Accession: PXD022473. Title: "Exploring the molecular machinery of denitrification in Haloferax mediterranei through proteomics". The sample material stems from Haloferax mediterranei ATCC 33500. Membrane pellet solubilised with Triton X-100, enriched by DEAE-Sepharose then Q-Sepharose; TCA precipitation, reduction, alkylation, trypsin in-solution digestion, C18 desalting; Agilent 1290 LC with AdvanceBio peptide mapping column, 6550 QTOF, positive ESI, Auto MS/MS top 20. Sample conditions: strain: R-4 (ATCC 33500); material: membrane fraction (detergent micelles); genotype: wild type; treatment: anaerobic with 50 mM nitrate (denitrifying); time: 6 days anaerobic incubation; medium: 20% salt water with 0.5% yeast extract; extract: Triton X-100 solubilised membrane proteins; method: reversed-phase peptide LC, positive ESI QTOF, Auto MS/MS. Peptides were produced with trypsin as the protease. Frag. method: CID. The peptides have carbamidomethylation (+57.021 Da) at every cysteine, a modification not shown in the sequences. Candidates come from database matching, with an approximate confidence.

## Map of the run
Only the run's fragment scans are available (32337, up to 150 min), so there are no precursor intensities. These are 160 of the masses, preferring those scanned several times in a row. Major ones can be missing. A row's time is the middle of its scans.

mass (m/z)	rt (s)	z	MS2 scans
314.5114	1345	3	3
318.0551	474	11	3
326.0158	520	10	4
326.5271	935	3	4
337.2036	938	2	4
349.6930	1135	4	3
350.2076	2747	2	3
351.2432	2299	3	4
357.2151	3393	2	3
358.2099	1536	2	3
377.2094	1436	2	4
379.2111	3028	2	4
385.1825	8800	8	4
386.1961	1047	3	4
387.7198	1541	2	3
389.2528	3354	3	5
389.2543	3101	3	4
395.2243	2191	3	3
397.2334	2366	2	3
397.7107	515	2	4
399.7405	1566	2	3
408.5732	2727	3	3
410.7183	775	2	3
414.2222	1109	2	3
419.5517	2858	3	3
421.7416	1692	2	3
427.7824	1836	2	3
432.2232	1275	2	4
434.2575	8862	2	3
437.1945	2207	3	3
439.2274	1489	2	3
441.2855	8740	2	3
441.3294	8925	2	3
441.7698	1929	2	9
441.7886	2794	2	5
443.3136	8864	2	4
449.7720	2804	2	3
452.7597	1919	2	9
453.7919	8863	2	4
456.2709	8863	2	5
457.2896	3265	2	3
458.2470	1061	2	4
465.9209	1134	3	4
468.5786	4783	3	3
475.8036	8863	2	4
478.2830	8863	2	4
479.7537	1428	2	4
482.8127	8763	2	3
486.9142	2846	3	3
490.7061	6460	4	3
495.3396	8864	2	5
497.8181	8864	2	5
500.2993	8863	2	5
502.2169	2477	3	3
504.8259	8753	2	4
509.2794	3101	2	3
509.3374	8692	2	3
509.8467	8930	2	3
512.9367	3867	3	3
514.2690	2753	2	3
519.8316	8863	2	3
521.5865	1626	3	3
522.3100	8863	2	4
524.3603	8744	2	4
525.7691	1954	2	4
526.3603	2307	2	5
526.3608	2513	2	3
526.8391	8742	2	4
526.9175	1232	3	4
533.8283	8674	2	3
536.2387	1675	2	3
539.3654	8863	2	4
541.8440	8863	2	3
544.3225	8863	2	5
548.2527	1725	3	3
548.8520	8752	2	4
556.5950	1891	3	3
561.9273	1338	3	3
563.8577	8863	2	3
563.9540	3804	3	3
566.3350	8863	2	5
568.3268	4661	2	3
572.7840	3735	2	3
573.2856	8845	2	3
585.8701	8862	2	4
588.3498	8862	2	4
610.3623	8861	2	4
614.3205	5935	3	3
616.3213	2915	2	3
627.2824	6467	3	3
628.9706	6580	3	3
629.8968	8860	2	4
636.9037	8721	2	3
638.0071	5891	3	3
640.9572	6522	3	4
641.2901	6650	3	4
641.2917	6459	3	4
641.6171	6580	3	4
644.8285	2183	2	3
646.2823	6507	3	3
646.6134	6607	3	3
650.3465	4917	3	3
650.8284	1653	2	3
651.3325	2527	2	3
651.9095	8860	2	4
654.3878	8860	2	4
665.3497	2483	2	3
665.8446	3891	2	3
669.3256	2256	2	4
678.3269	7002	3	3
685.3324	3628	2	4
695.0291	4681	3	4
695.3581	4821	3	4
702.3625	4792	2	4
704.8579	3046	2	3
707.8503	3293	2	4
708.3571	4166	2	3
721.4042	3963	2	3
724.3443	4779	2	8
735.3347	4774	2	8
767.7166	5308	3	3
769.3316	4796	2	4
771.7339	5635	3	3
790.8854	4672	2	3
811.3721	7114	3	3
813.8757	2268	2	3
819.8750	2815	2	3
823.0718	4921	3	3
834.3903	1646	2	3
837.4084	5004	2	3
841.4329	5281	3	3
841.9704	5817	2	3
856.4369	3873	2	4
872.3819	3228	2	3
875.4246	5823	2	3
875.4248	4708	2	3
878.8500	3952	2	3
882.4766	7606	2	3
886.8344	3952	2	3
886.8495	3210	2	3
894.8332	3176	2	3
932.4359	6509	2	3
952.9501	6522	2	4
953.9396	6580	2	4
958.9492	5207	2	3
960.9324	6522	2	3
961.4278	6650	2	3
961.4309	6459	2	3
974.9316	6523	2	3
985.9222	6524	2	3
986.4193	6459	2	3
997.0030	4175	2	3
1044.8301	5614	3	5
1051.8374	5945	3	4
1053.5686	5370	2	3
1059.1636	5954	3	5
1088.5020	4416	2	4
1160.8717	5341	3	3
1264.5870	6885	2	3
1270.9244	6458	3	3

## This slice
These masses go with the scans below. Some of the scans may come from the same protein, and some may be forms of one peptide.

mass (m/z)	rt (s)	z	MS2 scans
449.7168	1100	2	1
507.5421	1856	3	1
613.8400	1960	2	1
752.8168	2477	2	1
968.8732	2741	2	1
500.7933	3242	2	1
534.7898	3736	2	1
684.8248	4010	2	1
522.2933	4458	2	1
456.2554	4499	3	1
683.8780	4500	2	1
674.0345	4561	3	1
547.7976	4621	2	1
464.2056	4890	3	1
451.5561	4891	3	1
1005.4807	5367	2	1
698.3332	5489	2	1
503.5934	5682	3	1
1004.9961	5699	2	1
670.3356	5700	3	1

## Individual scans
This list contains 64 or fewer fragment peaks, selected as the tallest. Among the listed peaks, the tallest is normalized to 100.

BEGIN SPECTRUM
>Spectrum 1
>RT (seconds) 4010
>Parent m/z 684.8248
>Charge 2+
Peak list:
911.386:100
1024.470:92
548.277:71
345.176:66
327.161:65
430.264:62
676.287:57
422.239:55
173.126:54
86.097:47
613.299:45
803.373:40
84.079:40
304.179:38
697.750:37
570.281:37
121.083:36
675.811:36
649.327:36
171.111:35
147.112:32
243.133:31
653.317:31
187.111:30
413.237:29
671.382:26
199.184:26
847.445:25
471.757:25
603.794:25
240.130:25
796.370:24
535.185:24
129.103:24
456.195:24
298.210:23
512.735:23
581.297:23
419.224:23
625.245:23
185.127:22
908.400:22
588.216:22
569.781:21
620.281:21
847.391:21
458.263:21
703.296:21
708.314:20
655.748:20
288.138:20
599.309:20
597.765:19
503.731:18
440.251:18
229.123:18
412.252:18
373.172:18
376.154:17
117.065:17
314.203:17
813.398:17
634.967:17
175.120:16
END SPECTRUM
Labelled peaks: Imm-L/I at 86.097, a2 at 117.065, y1 at 175.120, int. SLL at 314.203, b4-H2O at 327.161, b4 at 345.176, int. LDM[Oxidation] at 376.154, a5 at 430.264, b5-H2O at 440.251, y7^2+ at 456.195, b5 at 458.263, y8-H2O^2+ at 503.731, y8^2+ at 512.735, y4 at 548.277, y10-H2O^2+ at 603.794, y5 at 649.327, precursor-H2O^2+ at 675.811, y6 at 796.370, b8-H2O at 803.373, y7-CH4SO at 847.391, y7 at 911.386, y8 at 1024.470
Interpretation: GSSLLDM[Oxidation]TPFER
ID confidence: 99%
From: DUF7973 domain-containing protein (HFX_1603, I3R4Z9)

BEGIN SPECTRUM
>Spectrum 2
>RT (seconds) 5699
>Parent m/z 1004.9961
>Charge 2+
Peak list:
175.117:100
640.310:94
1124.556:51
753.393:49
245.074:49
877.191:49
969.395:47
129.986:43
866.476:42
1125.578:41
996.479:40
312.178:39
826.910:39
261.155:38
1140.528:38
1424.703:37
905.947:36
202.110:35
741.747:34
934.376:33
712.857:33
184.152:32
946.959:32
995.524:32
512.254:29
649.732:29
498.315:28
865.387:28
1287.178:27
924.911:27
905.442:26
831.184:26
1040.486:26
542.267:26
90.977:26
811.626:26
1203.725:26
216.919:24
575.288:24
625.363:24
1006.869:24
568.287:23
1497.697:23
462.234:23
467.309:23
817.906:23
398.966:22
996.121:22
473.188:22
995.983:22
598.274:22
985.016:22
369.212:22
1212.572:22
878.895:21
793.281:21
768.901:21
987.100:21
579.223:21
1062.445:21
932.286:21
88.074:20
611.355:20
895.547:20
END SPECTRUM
Labelled peaks: y1 at 175.117, y2 at 312.178, b4 at 473.188, y4 at 512.254, y5 at 640.310, y6 at 753.393, y13^2+ at 768.901, y14-NH3^2+ at 817.906, y7 at 866.476, y8 at 995.524, precursor-H2O^2+ at 995.983, precursor-NH3^2+ at 996.479, y9 at 1124.556, b13 at 1497.697
Interpretation: DIEDLGELEEILQAEHR
ID confidence: 98%
From: Electron transfer flavoprotein alpha subunit (etfA1, I3R858)

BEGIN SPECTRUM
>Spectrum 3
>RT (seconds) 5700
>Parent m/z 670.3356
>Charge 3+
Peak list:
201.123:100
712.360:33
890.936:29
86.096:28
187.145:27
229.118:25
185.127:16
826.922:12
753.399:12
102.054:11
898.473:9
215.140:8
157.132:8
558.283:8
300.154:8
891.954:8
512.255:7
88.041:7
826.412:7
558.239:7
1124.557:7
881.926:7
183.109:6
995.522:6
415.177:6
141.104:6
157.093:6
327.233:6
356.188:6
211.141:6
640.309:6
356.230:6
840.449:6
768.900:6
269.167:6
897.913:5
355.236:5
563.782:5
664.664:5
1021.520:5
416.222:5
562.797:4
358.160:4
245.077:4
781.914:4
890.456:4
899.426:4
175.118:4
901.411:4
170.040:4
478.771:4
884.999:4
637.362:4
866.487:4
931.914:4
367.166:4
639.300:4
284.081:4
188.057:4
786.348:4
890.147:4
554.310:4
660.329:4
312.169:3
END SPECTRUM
The same neutral mass as scan 2, in a different charge state and at about the same time. Shared peaks include that scan's y1, y4, y5, y6, y7, y8, y9 and y13^2+.
Labelled peaks: Imm-L/I at 86.096, a1 at 88.041, Imm-E at 102.054, y1 at 175.118, a2 at 201.123, b2 at 229.118, int. ED at 245.077, int. LGE at 300.154, b3 at 358.160, int. EDLG at 415.177, y4 at 512.255, y5 at 640.309, y12^2+ at 712.360, y6 at 753.399, y13^2+ at 768.900, y14^2+ at 826.412, y7 at 866.487, y15-H2O^2+ at 881.926, y15^2+ at 890.936, y8 at 995.522, y9 at 1124.557
Interpretation: DIEDLGELEEILQAEHR
ID confidence: 99%
From: Electron transfer flavoprotein alpha subunit (etfA1, I3R858)

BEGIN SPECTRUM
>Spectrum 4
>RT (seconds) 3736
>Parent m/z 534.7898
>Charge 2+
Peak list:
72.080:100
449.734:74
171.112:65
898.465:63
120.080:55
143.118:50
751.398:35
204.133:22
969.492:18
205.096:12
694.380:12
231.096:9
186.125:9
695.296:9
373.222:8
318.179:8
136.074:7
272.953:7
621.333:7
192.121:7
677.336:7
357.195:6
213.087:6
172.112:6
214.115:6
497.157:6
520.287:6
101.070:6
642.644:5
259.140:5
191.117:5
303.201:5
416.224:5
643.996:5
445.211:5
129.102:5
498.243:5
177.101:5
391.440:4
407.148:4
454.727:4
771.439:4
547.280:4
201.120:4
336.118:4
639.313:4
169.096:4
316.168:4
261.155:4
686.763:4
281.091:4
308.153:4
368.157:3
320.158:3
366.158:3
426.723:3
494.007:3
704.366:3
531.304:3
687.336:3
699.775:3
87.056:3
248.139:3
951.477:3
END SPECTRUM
Labelled peaks: Imm-V at 72.080, Imm-F at 120.080, y1-H2O at 129.102, Imm-Y at 136.074, a2 at 143.118, b2 at 171.112, int. FG-CO at 177.101, y2-H2O at 186.125, y2 at 204.133, int. FG at 205.096, y3 at 303.201, b3 at 318.179, int. GYD at 336.118, b4-H2O at 357.195, int. FGY at 368.157, y8^2+ at 449.734, y5 at 531.304, y6 at 694.380, y7 at 751.398, y8 at 898.465, y9-H2O at 951.477, y9 at 969.492
Interpretation: VAFGYDIVGK
ID confidence: 99%
From: DUF7973 domain-containing protein (HFX_1603, I3R4Z9)

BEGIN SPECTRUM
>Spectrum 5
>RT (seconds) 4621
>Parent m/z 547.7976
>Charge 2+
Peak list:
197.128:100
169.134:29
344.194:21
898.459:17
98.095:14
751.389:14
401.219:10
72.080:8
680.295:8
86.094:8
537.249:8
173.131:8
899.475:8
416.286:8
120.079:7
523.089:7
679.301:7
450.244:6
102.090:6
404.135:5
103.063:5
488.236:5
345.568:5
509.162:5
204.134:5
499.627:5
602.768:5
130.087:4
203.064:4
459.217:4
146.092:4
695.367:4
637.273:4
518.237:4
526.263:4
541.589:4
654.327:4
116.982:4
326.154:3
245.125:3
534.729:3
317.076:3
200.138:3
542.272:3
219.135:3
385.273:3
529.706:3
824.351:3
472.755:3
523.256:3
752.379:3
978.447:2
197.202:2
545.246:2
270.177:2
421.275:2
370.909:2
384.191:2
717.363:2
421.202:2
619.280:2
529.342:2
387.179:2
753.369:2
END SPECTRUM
Relative to scan 4, this peptide measures about 26.02 Da heavier. Shared peaks include scan 4's y2, y7 and y8. Shifted by that mass: scan 4's b2 to 197.128, b3 to 344.194.
Labelled peaks: Imm-V at 72.080, Imm-L/I at 86.094, a1 at 98.095, Imm-F at 120.079, y1-NH3 at 130.087, a2 at 169.134, b2 at 197.128, y2 at 204.134, int. IVG at 270.177, b3 at 344.194, b4 at 401.219, y4 at 416.286, b6 at 679.301, y7 at 751.389, y8 at 898.459
Interpretation: [Delta:H(2)C(2)]-VAFGYDIVGK
ID confidence: 85%
From: DUF7973 domain-containing protein (HFX_1603, I3R4Z9)

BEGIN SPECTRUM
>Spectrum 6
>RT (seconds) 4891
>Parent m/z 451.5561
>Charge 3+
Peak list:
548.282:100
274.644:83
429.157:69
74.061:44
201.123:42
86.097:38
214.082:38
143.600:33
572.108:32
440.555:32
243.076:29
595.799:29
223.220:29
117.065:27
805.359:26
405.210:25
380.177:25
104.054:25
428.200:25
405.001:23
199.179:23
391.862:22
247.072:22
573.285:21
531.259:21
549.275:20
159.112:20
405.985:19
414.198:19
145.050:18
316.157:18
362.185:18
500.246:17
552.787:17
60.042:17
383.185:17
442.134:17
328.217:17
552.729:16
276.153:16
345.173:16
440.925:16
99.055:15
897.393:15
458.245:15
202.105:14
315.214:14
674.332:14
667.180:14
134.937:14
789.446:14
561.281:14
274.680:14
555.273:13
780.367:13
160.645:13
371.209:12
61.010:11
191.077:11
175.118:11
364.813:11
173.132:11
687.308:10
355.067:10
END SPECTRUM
Compared with scan 1, this peptide measures about 15.99 Da lighter. Recurring here: scan 1's b4, y1 and y4. Moved by the same mass: that scan's y6 to 780.367.
Labelled peaks: Imm-T at 74.061, Imm-L/I at 86.097, Imm-M at 104.054, a2 at 117.065, y1 at 175.118, b3-H2O at 214.082, y4^2+ at 274.644, b4 at 345.173, y4-NH3 at 531.259, y4 at 548.282, b6-H2O at 555.273, y9^2+ at 561.281, b6 at 573.285, y10-H2O^2+ at 595.799, y6 at 780.367
Interpretation: GSSLLDMTPFER
ID confidence: 90%
From: DUF7973 domain-containing protein (HFX_1603, I3R4Z9)

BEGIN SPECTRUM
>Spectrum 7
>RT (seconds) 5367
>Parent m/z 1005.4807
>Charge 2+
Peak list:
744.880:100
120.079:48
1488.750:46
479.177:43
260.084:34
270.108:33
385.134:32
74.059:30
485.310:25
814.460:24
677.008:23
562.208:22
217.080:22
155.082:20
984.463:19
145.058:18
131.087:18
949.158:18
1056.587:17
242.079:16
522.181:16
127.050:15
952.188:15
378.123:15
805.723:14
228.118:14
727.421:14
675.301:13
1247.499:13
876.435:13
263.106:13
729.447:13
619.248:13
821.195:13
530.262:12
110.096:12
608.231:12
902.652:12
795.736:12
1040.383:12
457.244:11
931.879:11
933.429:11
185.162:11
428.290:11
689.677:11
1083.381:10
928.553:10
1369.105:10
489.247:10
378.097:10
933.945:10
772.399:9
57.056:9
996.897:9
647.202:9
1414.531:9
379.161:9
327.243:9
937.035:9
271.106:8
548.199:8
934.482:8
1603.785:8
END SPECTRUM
Labelled peaks: Imm-T at 74.059, Imm-F at 120.079, b1 at 145.058, b2-H2O at 242.079, b2 at 260.084, int. DPG at 270.108, a3 at 379.161, int. DPGD at 385.134, y4 at 428.290, y5 at 485.310, b4 at 522.181, int. PGDYE at 562.208, b5 at 619.248, y7 at 727.421, y14^2+ at 744.880, y8 at 814.460, y17^2+ at 933.429, y10 at 1056.587, b9 at 1083.381, y14 at 1488.750, y15 at 1603.785
Interpretation: [Carbamyl]-TDFDPGDYEISELGPAIK
ID confidence: 85%
From: Electron transfer flavoprotein alpha subunit (etfA1, I3R858)

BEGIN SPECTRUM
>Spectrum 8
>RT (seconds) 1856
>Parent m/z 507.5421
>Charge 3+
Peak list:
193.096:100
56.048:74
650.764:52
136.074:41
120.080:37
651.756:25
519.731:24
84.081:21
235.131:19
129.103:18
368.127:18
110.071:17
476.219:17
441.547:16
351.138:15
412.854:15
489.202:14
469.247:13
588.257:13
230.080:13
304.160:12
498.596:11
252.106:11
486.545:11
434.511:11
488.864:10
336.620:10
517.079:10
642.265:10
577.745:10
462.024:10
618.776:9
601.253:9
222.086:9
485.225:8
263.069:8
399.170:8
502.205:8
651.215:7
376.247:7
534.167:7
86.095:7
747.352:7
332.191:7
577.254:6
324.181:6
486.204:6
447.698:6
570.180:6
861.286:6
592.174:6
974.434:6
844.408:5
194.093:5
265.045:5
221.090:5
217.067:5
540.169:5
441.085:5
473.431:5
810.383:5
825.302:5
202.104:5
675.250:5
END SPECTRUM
Labelled peaks: Imm-K-NH3 at 84.081, Imm-H at 110.071, Imm-F at 120.080, y1-H2O at 129.103, Imm-Y at 136.074, a2 at 193.096, b2 at 221.090, y4^2+ at 235.131, int. HN at 252.106, int. M[Oxidation]D at 263.069, y3 at 332.191, b3 at 368.127, y4 at 469.247, y8^2+ at 476.219, precursor-CH4SO^3+ at 486.204, y9^2+ at 519.731, b5 at 570.180, y10^2+ at 577.254, y11-NH3^2+ at 642.265, y11^2+ at 650.764, y6 at 747.352, b8-CH4SO at 825.302
Interpretation: GYM[Oxidation]DSGFDYHNAK
ID confidence: 99%
From: DUF7973 domain-containing protein (HFX_1603, I3R4Z9)

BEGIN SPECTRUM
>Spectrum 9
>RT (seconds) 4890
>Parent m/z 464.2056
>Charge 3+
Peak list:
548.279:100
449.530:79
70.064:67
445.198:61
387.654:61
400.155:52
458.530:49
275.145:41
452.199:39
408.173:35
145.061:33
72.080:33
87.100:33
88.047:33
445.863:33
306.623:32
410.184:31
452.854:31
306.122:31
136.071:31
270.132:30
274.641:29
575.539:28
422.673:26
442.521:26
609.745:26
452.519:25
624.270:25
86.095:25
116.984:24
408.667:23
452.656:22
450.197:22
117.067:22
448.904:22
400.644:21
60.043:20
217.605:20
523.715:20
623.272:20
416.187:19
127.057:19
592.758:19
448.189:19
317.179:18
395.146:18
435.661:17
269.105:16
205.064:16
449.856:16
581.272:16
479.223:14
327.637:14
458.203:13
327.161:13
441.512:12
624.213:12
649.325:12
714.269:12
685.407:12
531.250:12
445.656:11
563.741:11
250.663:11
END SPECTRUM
Labelled peaks: Imm-P at 70.064, Imm-L/I at 86.095, a2 at 117.067, b2 at 145.061, y3-NH3^2+ at 217.605, y4^2+ at 274.641, b4-H2O at 327.161, precursor-H2O^3+ at 458.203, precursor-NH3^3+ at 458.530, y8^2+ at 523.715, y4-NH3 at 531.250, y4 at 548.279, y5 at 649.325
Interpretation: GSSLLDMTPFER plus a calcium ion in place of two protons (+37.947 Da), site not determined
ID confidence: 40%
From: DUF7973 domain-containing protein (HFX_1603, I3R4Z9), if the peptide is right

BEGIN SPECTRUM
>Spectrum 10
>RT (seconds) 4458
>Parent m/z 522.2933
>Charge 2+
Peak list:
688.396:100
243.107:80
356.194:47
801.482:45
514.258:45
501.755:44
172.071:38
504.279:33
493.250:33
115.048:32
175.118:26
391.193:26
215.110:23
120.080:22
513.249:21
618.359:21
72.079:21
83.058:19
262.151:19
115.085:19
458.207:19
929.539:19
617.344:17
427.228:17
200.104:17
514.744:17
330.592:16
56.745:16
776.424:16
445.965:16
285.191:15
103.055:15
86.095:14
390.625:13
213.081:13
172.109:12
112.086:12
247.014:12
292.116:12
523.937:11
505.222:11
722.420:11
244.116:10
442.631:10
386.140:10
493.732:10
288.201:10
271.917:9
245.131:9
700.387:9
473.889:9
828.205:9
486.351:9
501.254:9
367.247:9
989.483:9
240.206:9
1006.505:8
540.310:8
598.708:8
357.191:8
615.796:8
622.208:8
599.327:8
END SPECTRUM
Labelled peaks: Imm-L/I at 86.095, Imm-R-NH3 at 112.086, b1 at 115.048, b2 at 172.071, y1 at 175.118, a3 at 215.110, b3 at 243.107, y2 at 262.151, b4 at 356.194, y3 at 391.193, b5 at 427.228, y4 at 504.279, b6 at 540.310, y6 at 688.396, y7 at 801.482, y9 at 929.539
Interpretation: [Carbamyl]-AGAIALIESR
ID confidence: 90%
From: Electron transfer flavoprotein alpha subunit (etfA1, I3R858)

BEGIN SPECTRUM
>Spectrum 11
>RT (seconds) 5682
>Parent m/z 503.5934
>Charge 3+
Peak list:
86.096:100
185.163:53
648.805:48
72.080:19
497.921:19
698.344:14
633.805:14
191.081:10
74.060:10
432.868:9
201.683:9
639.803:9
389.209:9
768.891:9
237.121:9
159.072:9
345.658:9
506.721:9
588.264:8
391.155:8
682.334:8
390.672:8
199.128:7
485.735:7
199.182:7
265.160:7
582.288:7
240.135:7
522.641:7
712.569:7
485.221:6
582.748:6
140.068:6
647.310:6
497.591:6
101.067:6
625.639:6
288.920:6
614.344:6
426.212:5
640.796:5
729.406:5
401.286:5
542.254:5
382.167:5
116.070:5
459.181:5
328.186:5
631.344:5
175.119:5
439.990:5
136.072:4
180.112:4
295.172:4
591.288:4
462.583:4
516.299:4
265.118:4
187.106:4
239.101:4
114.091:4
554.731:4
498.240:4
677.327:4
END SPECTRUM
Labelled peaks: no ion series assigned
Interpretation: no peptide assigned

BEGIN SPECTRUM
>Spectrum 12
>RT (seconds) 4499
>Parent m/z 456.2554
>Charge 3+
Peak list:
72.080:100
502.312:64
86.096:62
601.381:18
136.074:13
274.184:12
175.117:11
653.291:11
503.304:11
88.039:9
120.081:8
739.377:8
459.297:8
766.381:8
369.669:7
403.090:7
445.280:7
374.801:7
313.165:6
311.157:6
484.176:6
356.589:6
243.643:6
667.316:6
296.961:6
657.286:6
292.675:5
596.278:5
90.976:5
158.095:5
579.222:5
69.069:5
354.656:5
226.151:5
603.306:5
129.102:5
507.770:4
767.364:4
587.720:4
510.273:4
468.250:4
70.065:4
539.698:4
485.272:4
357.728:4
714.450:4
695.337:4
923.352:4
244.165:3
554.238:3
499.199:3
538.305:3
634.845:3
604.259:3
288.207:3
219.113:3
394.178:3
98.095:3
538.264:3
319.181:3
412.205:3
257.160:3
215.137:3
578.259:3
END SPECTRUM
Labelled peaks: Imm-V at 72.080, Imm-L/I at 86.096, Imm-D at 88.039, Imm-F at 120.081, Imm-Y at 136.074, y1-NH3 at 158.095, y1 at 175.117, int. AF at 219.113, y2-NH3 at 257.160, y2 at 274.184, y5-NH3^2+ at 292.675, y6^2+ at 357.728, y3 at 445.280, y4-NH3 at 485.272, y4 at 502.312, b5 at 538.264, y5 at 601.381, b6 at 653.291, y6 at 714.450, b7 at 766.381
Interpretation: VAFGYDIVGK[Carbamyl]VR
ID confidence: 90%
From: DUF7973 domain-containing protein (HFX_1603, I3R4Z9)

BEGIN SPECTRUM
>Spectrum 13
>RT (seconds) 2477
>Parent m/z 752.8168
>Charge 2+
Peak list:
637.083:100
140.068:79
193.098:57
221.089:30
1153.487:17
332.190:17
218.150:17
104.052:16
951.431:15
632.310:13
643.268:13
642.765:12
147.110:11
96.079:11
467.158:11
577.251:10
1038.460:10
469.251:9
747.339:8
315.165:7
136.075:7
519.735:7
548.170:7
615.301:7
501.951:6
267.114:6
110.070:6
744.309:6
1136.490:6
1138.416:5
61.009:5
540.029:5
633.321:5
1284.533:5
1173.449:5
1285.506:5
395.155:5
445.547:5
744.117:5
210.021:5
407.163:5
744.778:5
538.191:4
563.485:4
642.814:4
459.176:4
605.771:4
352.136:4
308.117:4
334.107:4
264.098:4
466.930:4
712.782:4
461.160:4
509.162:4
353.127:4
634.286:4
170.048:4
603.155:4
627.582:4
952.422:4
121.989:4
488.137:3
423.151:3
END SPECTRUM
Against scan 8, the neutral mass is about 15.99 Da lighter. Shared peaks include scan 8's b2, y3, y4, y6, y9^2+ and y10^2+. Shifted by that mass, divided by the ion's charge: scan 8's b3 to 352.136, y11^2+ to 642.765.
Labelled peaks: Imm-M at 104.052, Imm-H at 110.070, Imm-Y at 136.075, y1 at 147.110, a2 at 193.098, y2 at 218.150, b2 at 221.089, y3-NH3 at 315.165, y3 at 332.190, int. MDS at 334.107, b3 at 352.136, b4 at 467.158, y4 at 469.251, y9^2+ at 519.735, y10^2+ at 577.251, y5 at 632.310, y11^2+ at 642.765, y11^2+ isotope at 643.268, precursor-NH3^2+ at 744.309, y6 at 747.339, y8 at 951.431, y9 at 1038.460, y10 at 1153.487, b10 at 1173.449, y11 at 1284.533
Interpretation: GYMDSGFDYHNAK
ID confidence: 90%
From: DUF7973 domain-containing protein (HFX_1603, I3R4Z9)

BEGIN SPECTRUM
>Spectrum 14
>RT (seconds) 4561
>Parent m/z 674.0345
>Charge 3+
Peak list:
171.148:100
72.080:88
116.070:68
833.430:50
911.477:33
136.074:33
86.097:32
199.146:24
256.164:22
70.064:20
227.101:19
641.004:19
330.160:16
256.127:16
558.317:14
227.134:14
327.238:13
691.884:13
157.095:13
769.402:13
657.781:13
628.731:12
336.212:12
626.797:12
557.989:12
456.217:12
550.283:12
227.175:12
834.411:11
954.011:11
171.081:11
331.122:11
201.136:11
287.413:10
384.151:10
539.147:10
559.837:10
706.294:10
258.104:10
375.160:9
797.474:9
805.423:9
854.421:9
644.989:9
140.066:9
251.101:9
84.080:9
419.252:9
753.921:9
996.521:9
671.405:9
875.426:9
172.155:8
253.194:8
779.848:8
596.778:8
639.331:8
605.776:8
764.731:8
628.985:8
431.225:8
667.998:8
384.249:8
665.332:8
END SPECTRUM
Labelled peaks: Imm-V at 72.080, Imm-L/I at 86.097, a2 at 171.148, b2 at 199.146, b3 at 256.164, y19^3+ at 641.004, y14^2+ at 769.402, y16^2+ at 833.430, b10 at 911.477, y9 at 996.521
Interpretation: VVGVGAEELGLTGAEHLVNR
ID confidence: 90%
From: Carboxypeptidase Q (iap, I3R5W7)

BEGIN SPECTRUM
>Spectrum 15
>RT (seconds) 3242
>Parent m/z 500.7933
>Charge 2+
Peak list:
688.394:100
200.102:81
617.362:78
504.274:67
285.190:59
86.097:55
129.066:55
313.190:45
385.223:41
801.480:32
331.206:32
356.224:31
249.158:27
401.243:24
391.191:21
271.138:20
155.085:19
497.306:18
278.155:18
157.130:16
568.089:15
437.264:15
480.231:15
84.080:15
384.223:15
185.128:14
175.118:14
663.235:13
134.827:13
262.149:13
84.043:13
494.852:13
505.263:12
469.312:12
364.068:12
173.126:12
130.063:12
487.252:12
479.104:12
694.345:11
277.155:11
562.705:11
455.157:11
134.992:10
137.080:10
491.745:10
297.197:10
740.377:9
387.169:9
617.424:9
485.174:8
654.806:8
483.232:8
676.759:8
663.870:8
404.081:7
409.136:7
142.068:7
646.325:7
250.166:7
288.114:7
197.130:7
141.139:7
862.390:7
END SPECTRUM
Against scan 10, the neutral mass is about 43.00 Da lighter. Shared peaks include that scan's y1, y2, y3, y4, y6 and y7. Moved by the same mass: scan 10's b2 to 129.066, b3 to 200.102, b4 to 313.190, b5 to 384.223, b6 to 497.306.
Labelled peaks: Imm-E-H2O at 84.043, Imm-L/I at 86.097, b2 at 129.066, y1 at 175.118, int. AI at 185.128, b3 at 200.102, y2 at 262.149, a4 at 285.190, b4 at 313.190, b5 at 384.223, y3 at 391.191, y7^2+ at 401.243, a6 at 469.312, y4-NH3 at 487.252, b6 at 497.306, y4 at 504.274, y5 at 617.362, y6 at 688.394, y7 at 801.480
Interpretation: AGAIALIESR
ID confidence: 99%
From: Electron transfer flavoprotein alpha subunit (etfA1, I3R858)

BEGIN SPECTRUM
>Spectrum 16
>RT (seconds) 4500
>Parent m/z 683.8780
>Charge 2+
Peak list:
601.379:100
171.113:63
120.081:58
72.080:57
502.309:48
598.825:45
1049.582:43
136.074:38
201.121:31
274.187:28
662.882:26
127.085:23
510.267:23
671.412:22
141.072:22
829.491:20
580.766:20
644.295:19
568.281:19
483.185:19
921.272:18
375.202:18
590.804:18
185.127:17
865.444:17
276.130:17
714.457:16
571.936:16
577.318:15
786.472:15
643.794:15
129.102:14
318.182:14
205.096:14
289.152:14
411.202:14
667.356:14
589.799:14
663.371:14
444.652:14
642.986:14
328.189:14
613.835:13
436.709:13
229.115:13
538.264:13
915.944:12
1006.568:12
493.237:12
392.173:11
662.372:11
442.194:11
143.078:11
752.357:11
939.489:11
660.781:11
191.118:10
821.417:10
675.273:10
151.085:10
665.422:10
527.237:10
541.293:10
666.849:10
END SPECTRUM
The same neutral mass as scan 12, in a different charge state and at about the same time. Shared peaks include that scan's b5, y2, y4, y5 and y6.
Labelled peaks: Imm-V at 72.080, Imm-F at 120.081, Imm-Y at 136.074, b2 at 171.113, int. FG at 205.096, y2 at 274.187, b3 at 318.182, int. DIV at 328.189, b4 at 375.202, int. FGYD at 483.185, y4 at 502.309, a5 at 510.267, b5 at 538.264, y10^2+ at 598.825, y5 at 601.379, y6 at 714.457, y7 at 829.491, b8 at 865.444, y9 at 1049.582
Interpretation: VAFGYDIVGK[Carbamyl]VR
ID confidence: 90%
From: DUF7973 domain-containing protein (HFX_1603, I3R4Z9)

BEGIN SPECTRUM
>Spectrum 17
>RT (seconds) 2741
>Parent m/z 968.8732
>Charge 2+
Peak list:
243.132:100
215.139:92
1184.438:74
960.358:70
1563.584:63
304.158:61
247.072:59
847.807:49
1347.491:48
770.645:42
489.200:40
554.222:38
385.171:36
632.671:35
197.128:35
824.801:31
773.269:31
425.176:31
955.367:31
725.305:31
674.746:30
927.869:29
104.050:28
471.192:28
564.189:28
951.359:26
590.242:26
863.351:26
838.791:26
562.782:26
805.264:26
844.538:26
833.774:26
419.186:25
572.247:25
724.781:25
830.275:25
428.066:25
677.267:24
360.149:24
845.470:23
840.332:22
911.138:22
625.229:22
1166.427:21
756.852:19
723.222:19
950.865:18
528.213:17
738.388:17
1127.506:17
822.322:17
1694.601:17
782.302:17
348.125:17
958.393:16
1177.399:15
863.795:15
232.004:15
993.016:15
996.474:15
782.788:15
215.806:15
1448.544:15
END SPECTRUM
Labelled peaks: Imm-M at 104.050, a2 at 215.139, b2 at 243.132, int. MD at 247.072, y2 at 304.158, y3 at 419.186, b4-H2O at 471.192, b4 at 489.200, b5-H2O at 572.247, b5 at 590.242, y5 at 677.267, y11^2+ at 724.781, y12^2+ at 782.302, y6-H2O at 822.322, y13-H2O^2+ at 838.791, y6 at 840.332, y13^2+ at 847.807, y7 at 955.367, precursor-NH3^2+ at 960.358, y9-H2O at 1166.427, y9 at 1184.438, y10 at 1347.491, y11 at 1448.544, y12 at 1563.584, y13 at 1694.601
Interpretation: ELMDTYNDDYEEDER
ID confidence: 99%
From: Electron transfer flavoprotein alpha subunit (etfA1, I3R858)

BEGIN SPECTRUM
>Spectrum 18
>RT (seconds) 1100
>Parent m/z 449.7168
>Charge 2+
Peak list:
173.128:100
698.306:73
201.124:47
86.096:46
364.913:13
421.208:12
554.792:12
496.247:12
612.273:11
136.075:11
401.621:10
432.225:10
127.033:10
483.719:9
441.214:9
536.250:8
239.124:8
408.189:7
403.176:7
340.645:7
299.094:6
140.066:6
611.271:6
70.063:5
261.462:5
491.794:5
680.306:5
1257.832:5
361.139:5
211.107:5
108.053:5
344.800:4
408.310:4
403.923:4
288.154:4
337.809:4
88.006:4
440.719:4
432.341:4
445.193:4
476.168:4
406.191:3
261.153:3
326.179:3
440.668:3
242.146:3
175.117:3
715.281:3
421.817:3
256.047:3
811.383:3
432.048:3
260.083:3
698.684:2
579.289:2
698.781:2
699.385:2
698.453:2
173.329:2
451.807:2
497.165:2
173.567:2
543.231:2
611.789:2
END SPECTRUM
Labelled peaks: Imm-L/I at 86.096, Imm-Y at 136.075, a2 at 173.128, y1 at 175.117, b2 at 201.124, int. SDG at 260.083, b3 at 288.154, y6-H2O^2+ at 340.645, b4 at 403.176, y7^2+ at 406.191, y3-H2O at 421.208, precursor-H2O^2+ at 440.719, y4 at 496.247, b6-H2O at 543.231, y5 at 611.271, y6-H2O at 680.306, y6 at 698.306, y7 at 811.383
Interpretation: SLSDGTYR
ID confidence: 99%
From: Electron transfer flavoprotein alpha subunit (etfA1, I3R858)

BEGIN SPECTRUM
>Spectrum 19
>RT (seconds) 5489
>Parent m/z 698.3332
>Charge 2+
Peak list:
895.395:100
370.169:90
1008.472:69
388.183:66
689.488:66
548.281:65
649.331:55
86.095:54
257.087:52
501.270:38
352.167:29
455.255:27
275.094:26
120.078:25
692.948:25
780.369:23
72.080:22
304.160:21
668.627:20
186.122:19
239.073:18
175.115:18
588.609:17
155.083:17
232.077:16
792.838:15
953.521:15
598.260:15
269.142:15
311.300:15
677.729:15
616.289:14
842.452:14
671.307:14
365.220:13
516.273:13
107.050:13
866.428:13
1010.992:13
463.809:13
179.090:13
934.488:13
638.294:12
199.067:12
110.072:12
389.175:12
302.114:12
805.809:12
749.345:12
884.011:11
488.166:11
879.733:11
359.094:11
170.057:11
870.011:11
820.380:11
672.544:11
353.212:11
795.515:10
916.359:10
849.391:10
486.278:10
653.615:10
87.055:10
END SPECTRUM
Against scan 6, this peptide measures about 43.01 Da heavier. Shared peaks include scan 6's y4 and y6. Moved by the same mass: that scan's b4 to 388.183, b6 to 616.289.
Labelled peaks: Imm-L/I at 86.095, Imm-F at 120.078, b2-H2O at 170.057, b3-H2O at 257.087, b3 at 275.094, y2 at 304.160, b4-H2O at 370.169, b4 at 388.183, b5 at 501.270, y4 at 548.281, b6 at 616.289, y5 at 649.331, y6 at 780.369, y7 at 895.395, y8 at 1008.472
Interpretation: [Carbamyl]-GSSLLDMTPFER
ID confidence: 90%
From: DUF7973 domain-containing protein (HFX_1603, I3R4Z9)

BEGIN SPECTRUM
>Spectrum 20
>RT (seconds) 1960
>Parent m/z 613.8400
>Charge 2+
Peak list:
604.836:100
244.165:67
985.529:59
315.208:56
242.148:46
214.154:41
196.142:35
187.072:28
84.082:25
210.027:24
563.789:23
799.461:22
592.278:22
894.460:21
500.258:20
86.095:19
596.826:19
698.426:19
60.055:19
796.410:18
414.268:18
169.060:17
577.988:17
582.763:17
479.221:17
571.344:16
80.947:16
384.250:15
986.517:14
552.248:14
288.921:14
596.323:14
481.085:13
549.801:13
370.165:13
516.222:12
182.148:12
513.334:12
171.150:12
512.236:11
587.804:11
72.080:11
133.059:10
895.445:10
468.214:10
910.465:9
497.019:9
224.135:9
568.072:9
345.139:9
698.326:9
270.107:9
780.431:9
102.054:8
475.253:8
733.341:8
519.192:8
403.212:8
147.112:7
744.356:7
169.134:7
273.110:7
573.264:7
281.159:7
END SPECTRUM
Labelled peaks: Imm-V at 72.080, Imm-K-NH3 at 84.082, Imm-L/I at 86.095, Imm-E at 102.054, y1 at 147.112, int. GE-H2O at 169.060, int. GE at 187.072, a2 at 214.154, b2-H2O at 224.135, b2 at 242.148, y2 at 244.165, b3-H2O at 281.159, y3 at 315.208, int. GETG at 345.139, y4 at 414.268, b5-NH3 at 512.236, y5 at 513.334, y11^2+ at 549.801, precursor-H2O^2+ at 604.836, y7 at 698.426, y8 at 799.461, b9-H2O at 894.460, b9-NH3 at 895.445, y10 at 985.529
Interpretation: QIGETGQVVAPK
ID confidence: 99%
From: Electron transfer flavoprotein alpha subunit (etfA1, I3R858)

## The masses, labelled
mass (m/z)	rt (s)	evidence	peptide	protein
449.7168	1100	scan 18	SLSDGTYR	etfA1
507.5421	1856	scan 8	GYM[Oxidation]DSGFDYHNAK	DUF7973 domain-containing protein (I3R4Z9)
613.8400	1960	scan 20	QIGETGQVVAPK	etfA1
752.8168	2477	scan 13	GYMDSGFDYHNAK	DUF7973 domain-containing protein (I3R4Z9)
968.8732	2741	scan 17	ELMDTYNDDYEEDER	etfA1
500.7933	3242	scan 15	AGAIALIESR	etfA1
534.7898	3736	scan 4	VAFGYDIVGK	DUF7973 domain-containing protein (I3R4Z9)
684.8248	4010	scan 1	GSSLLDM[Oxidation]TPFER	DUF7973 domain-containing protein (I3R4Z9)
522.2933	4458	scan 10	[Carbamyl]-AGAIALIESR	etfA1
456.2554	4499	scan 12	VAFGYDIVGK[Carbamyl]VR	DUF7973 domain-containing protein (I3R4Z9)
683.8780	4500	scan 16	VAFGYDIVGK[Carbamyl]VR	DUF7973 domain-containing protein (I3R4Z9)
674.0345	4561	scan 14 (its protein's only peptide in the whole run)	VVGVGAEELGLTGAEHLVNR	iap (rests on one peptide)
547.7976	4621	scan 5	[Delta:H(2)C(2)]-VAFGYDIVGK	DUF7973 domain-containing protein (I3R4Z9)
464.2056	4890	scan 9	GSSLLDMTPFER plus a calcium ion in place of two protons (+37.947 Da), site not determined (only a guess)	DUF7973 domain-containing protein (I3R4Z9), if the peptide is right
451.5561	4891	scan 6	GSSLLDMTPFER	DUF7973 domain-containing protein (I3R4Z9)
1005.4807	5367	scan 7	[Carbamyl]-TDFDPGDYEISELGPAIK	etfA1
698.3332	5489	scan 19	[Carbamyl]-GSSLLDMTPFER	DUF7973 domain-containing protein (I3R4Z9)
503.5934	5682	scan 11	unassigned	-
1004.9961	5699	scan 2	DIEDLGELEEILQAEHR	etfA1
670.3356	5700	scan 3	DIEDLGELEEILQAEHR	etfA1

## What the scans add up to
- Scans 1, 4, 5, 6, 8, 12, 13, 16 and 19: 4 peptides of DUF7973 domain-containing protein (HFX_1603, I3R4Z9). These scans cover residues 84-96 and 149-172 of its 336 residues. Scan 9 may belong here too.
- Scans 2, 3, 7, 10, 15, 17, 18 and 20: 6 peptides of Electron transfer flavoprotein alpha subunit (etfA1, I3R858). These scans cover residues 2-36, 41-50, 153-160, 186-200 and 473-484 of its 594 residues.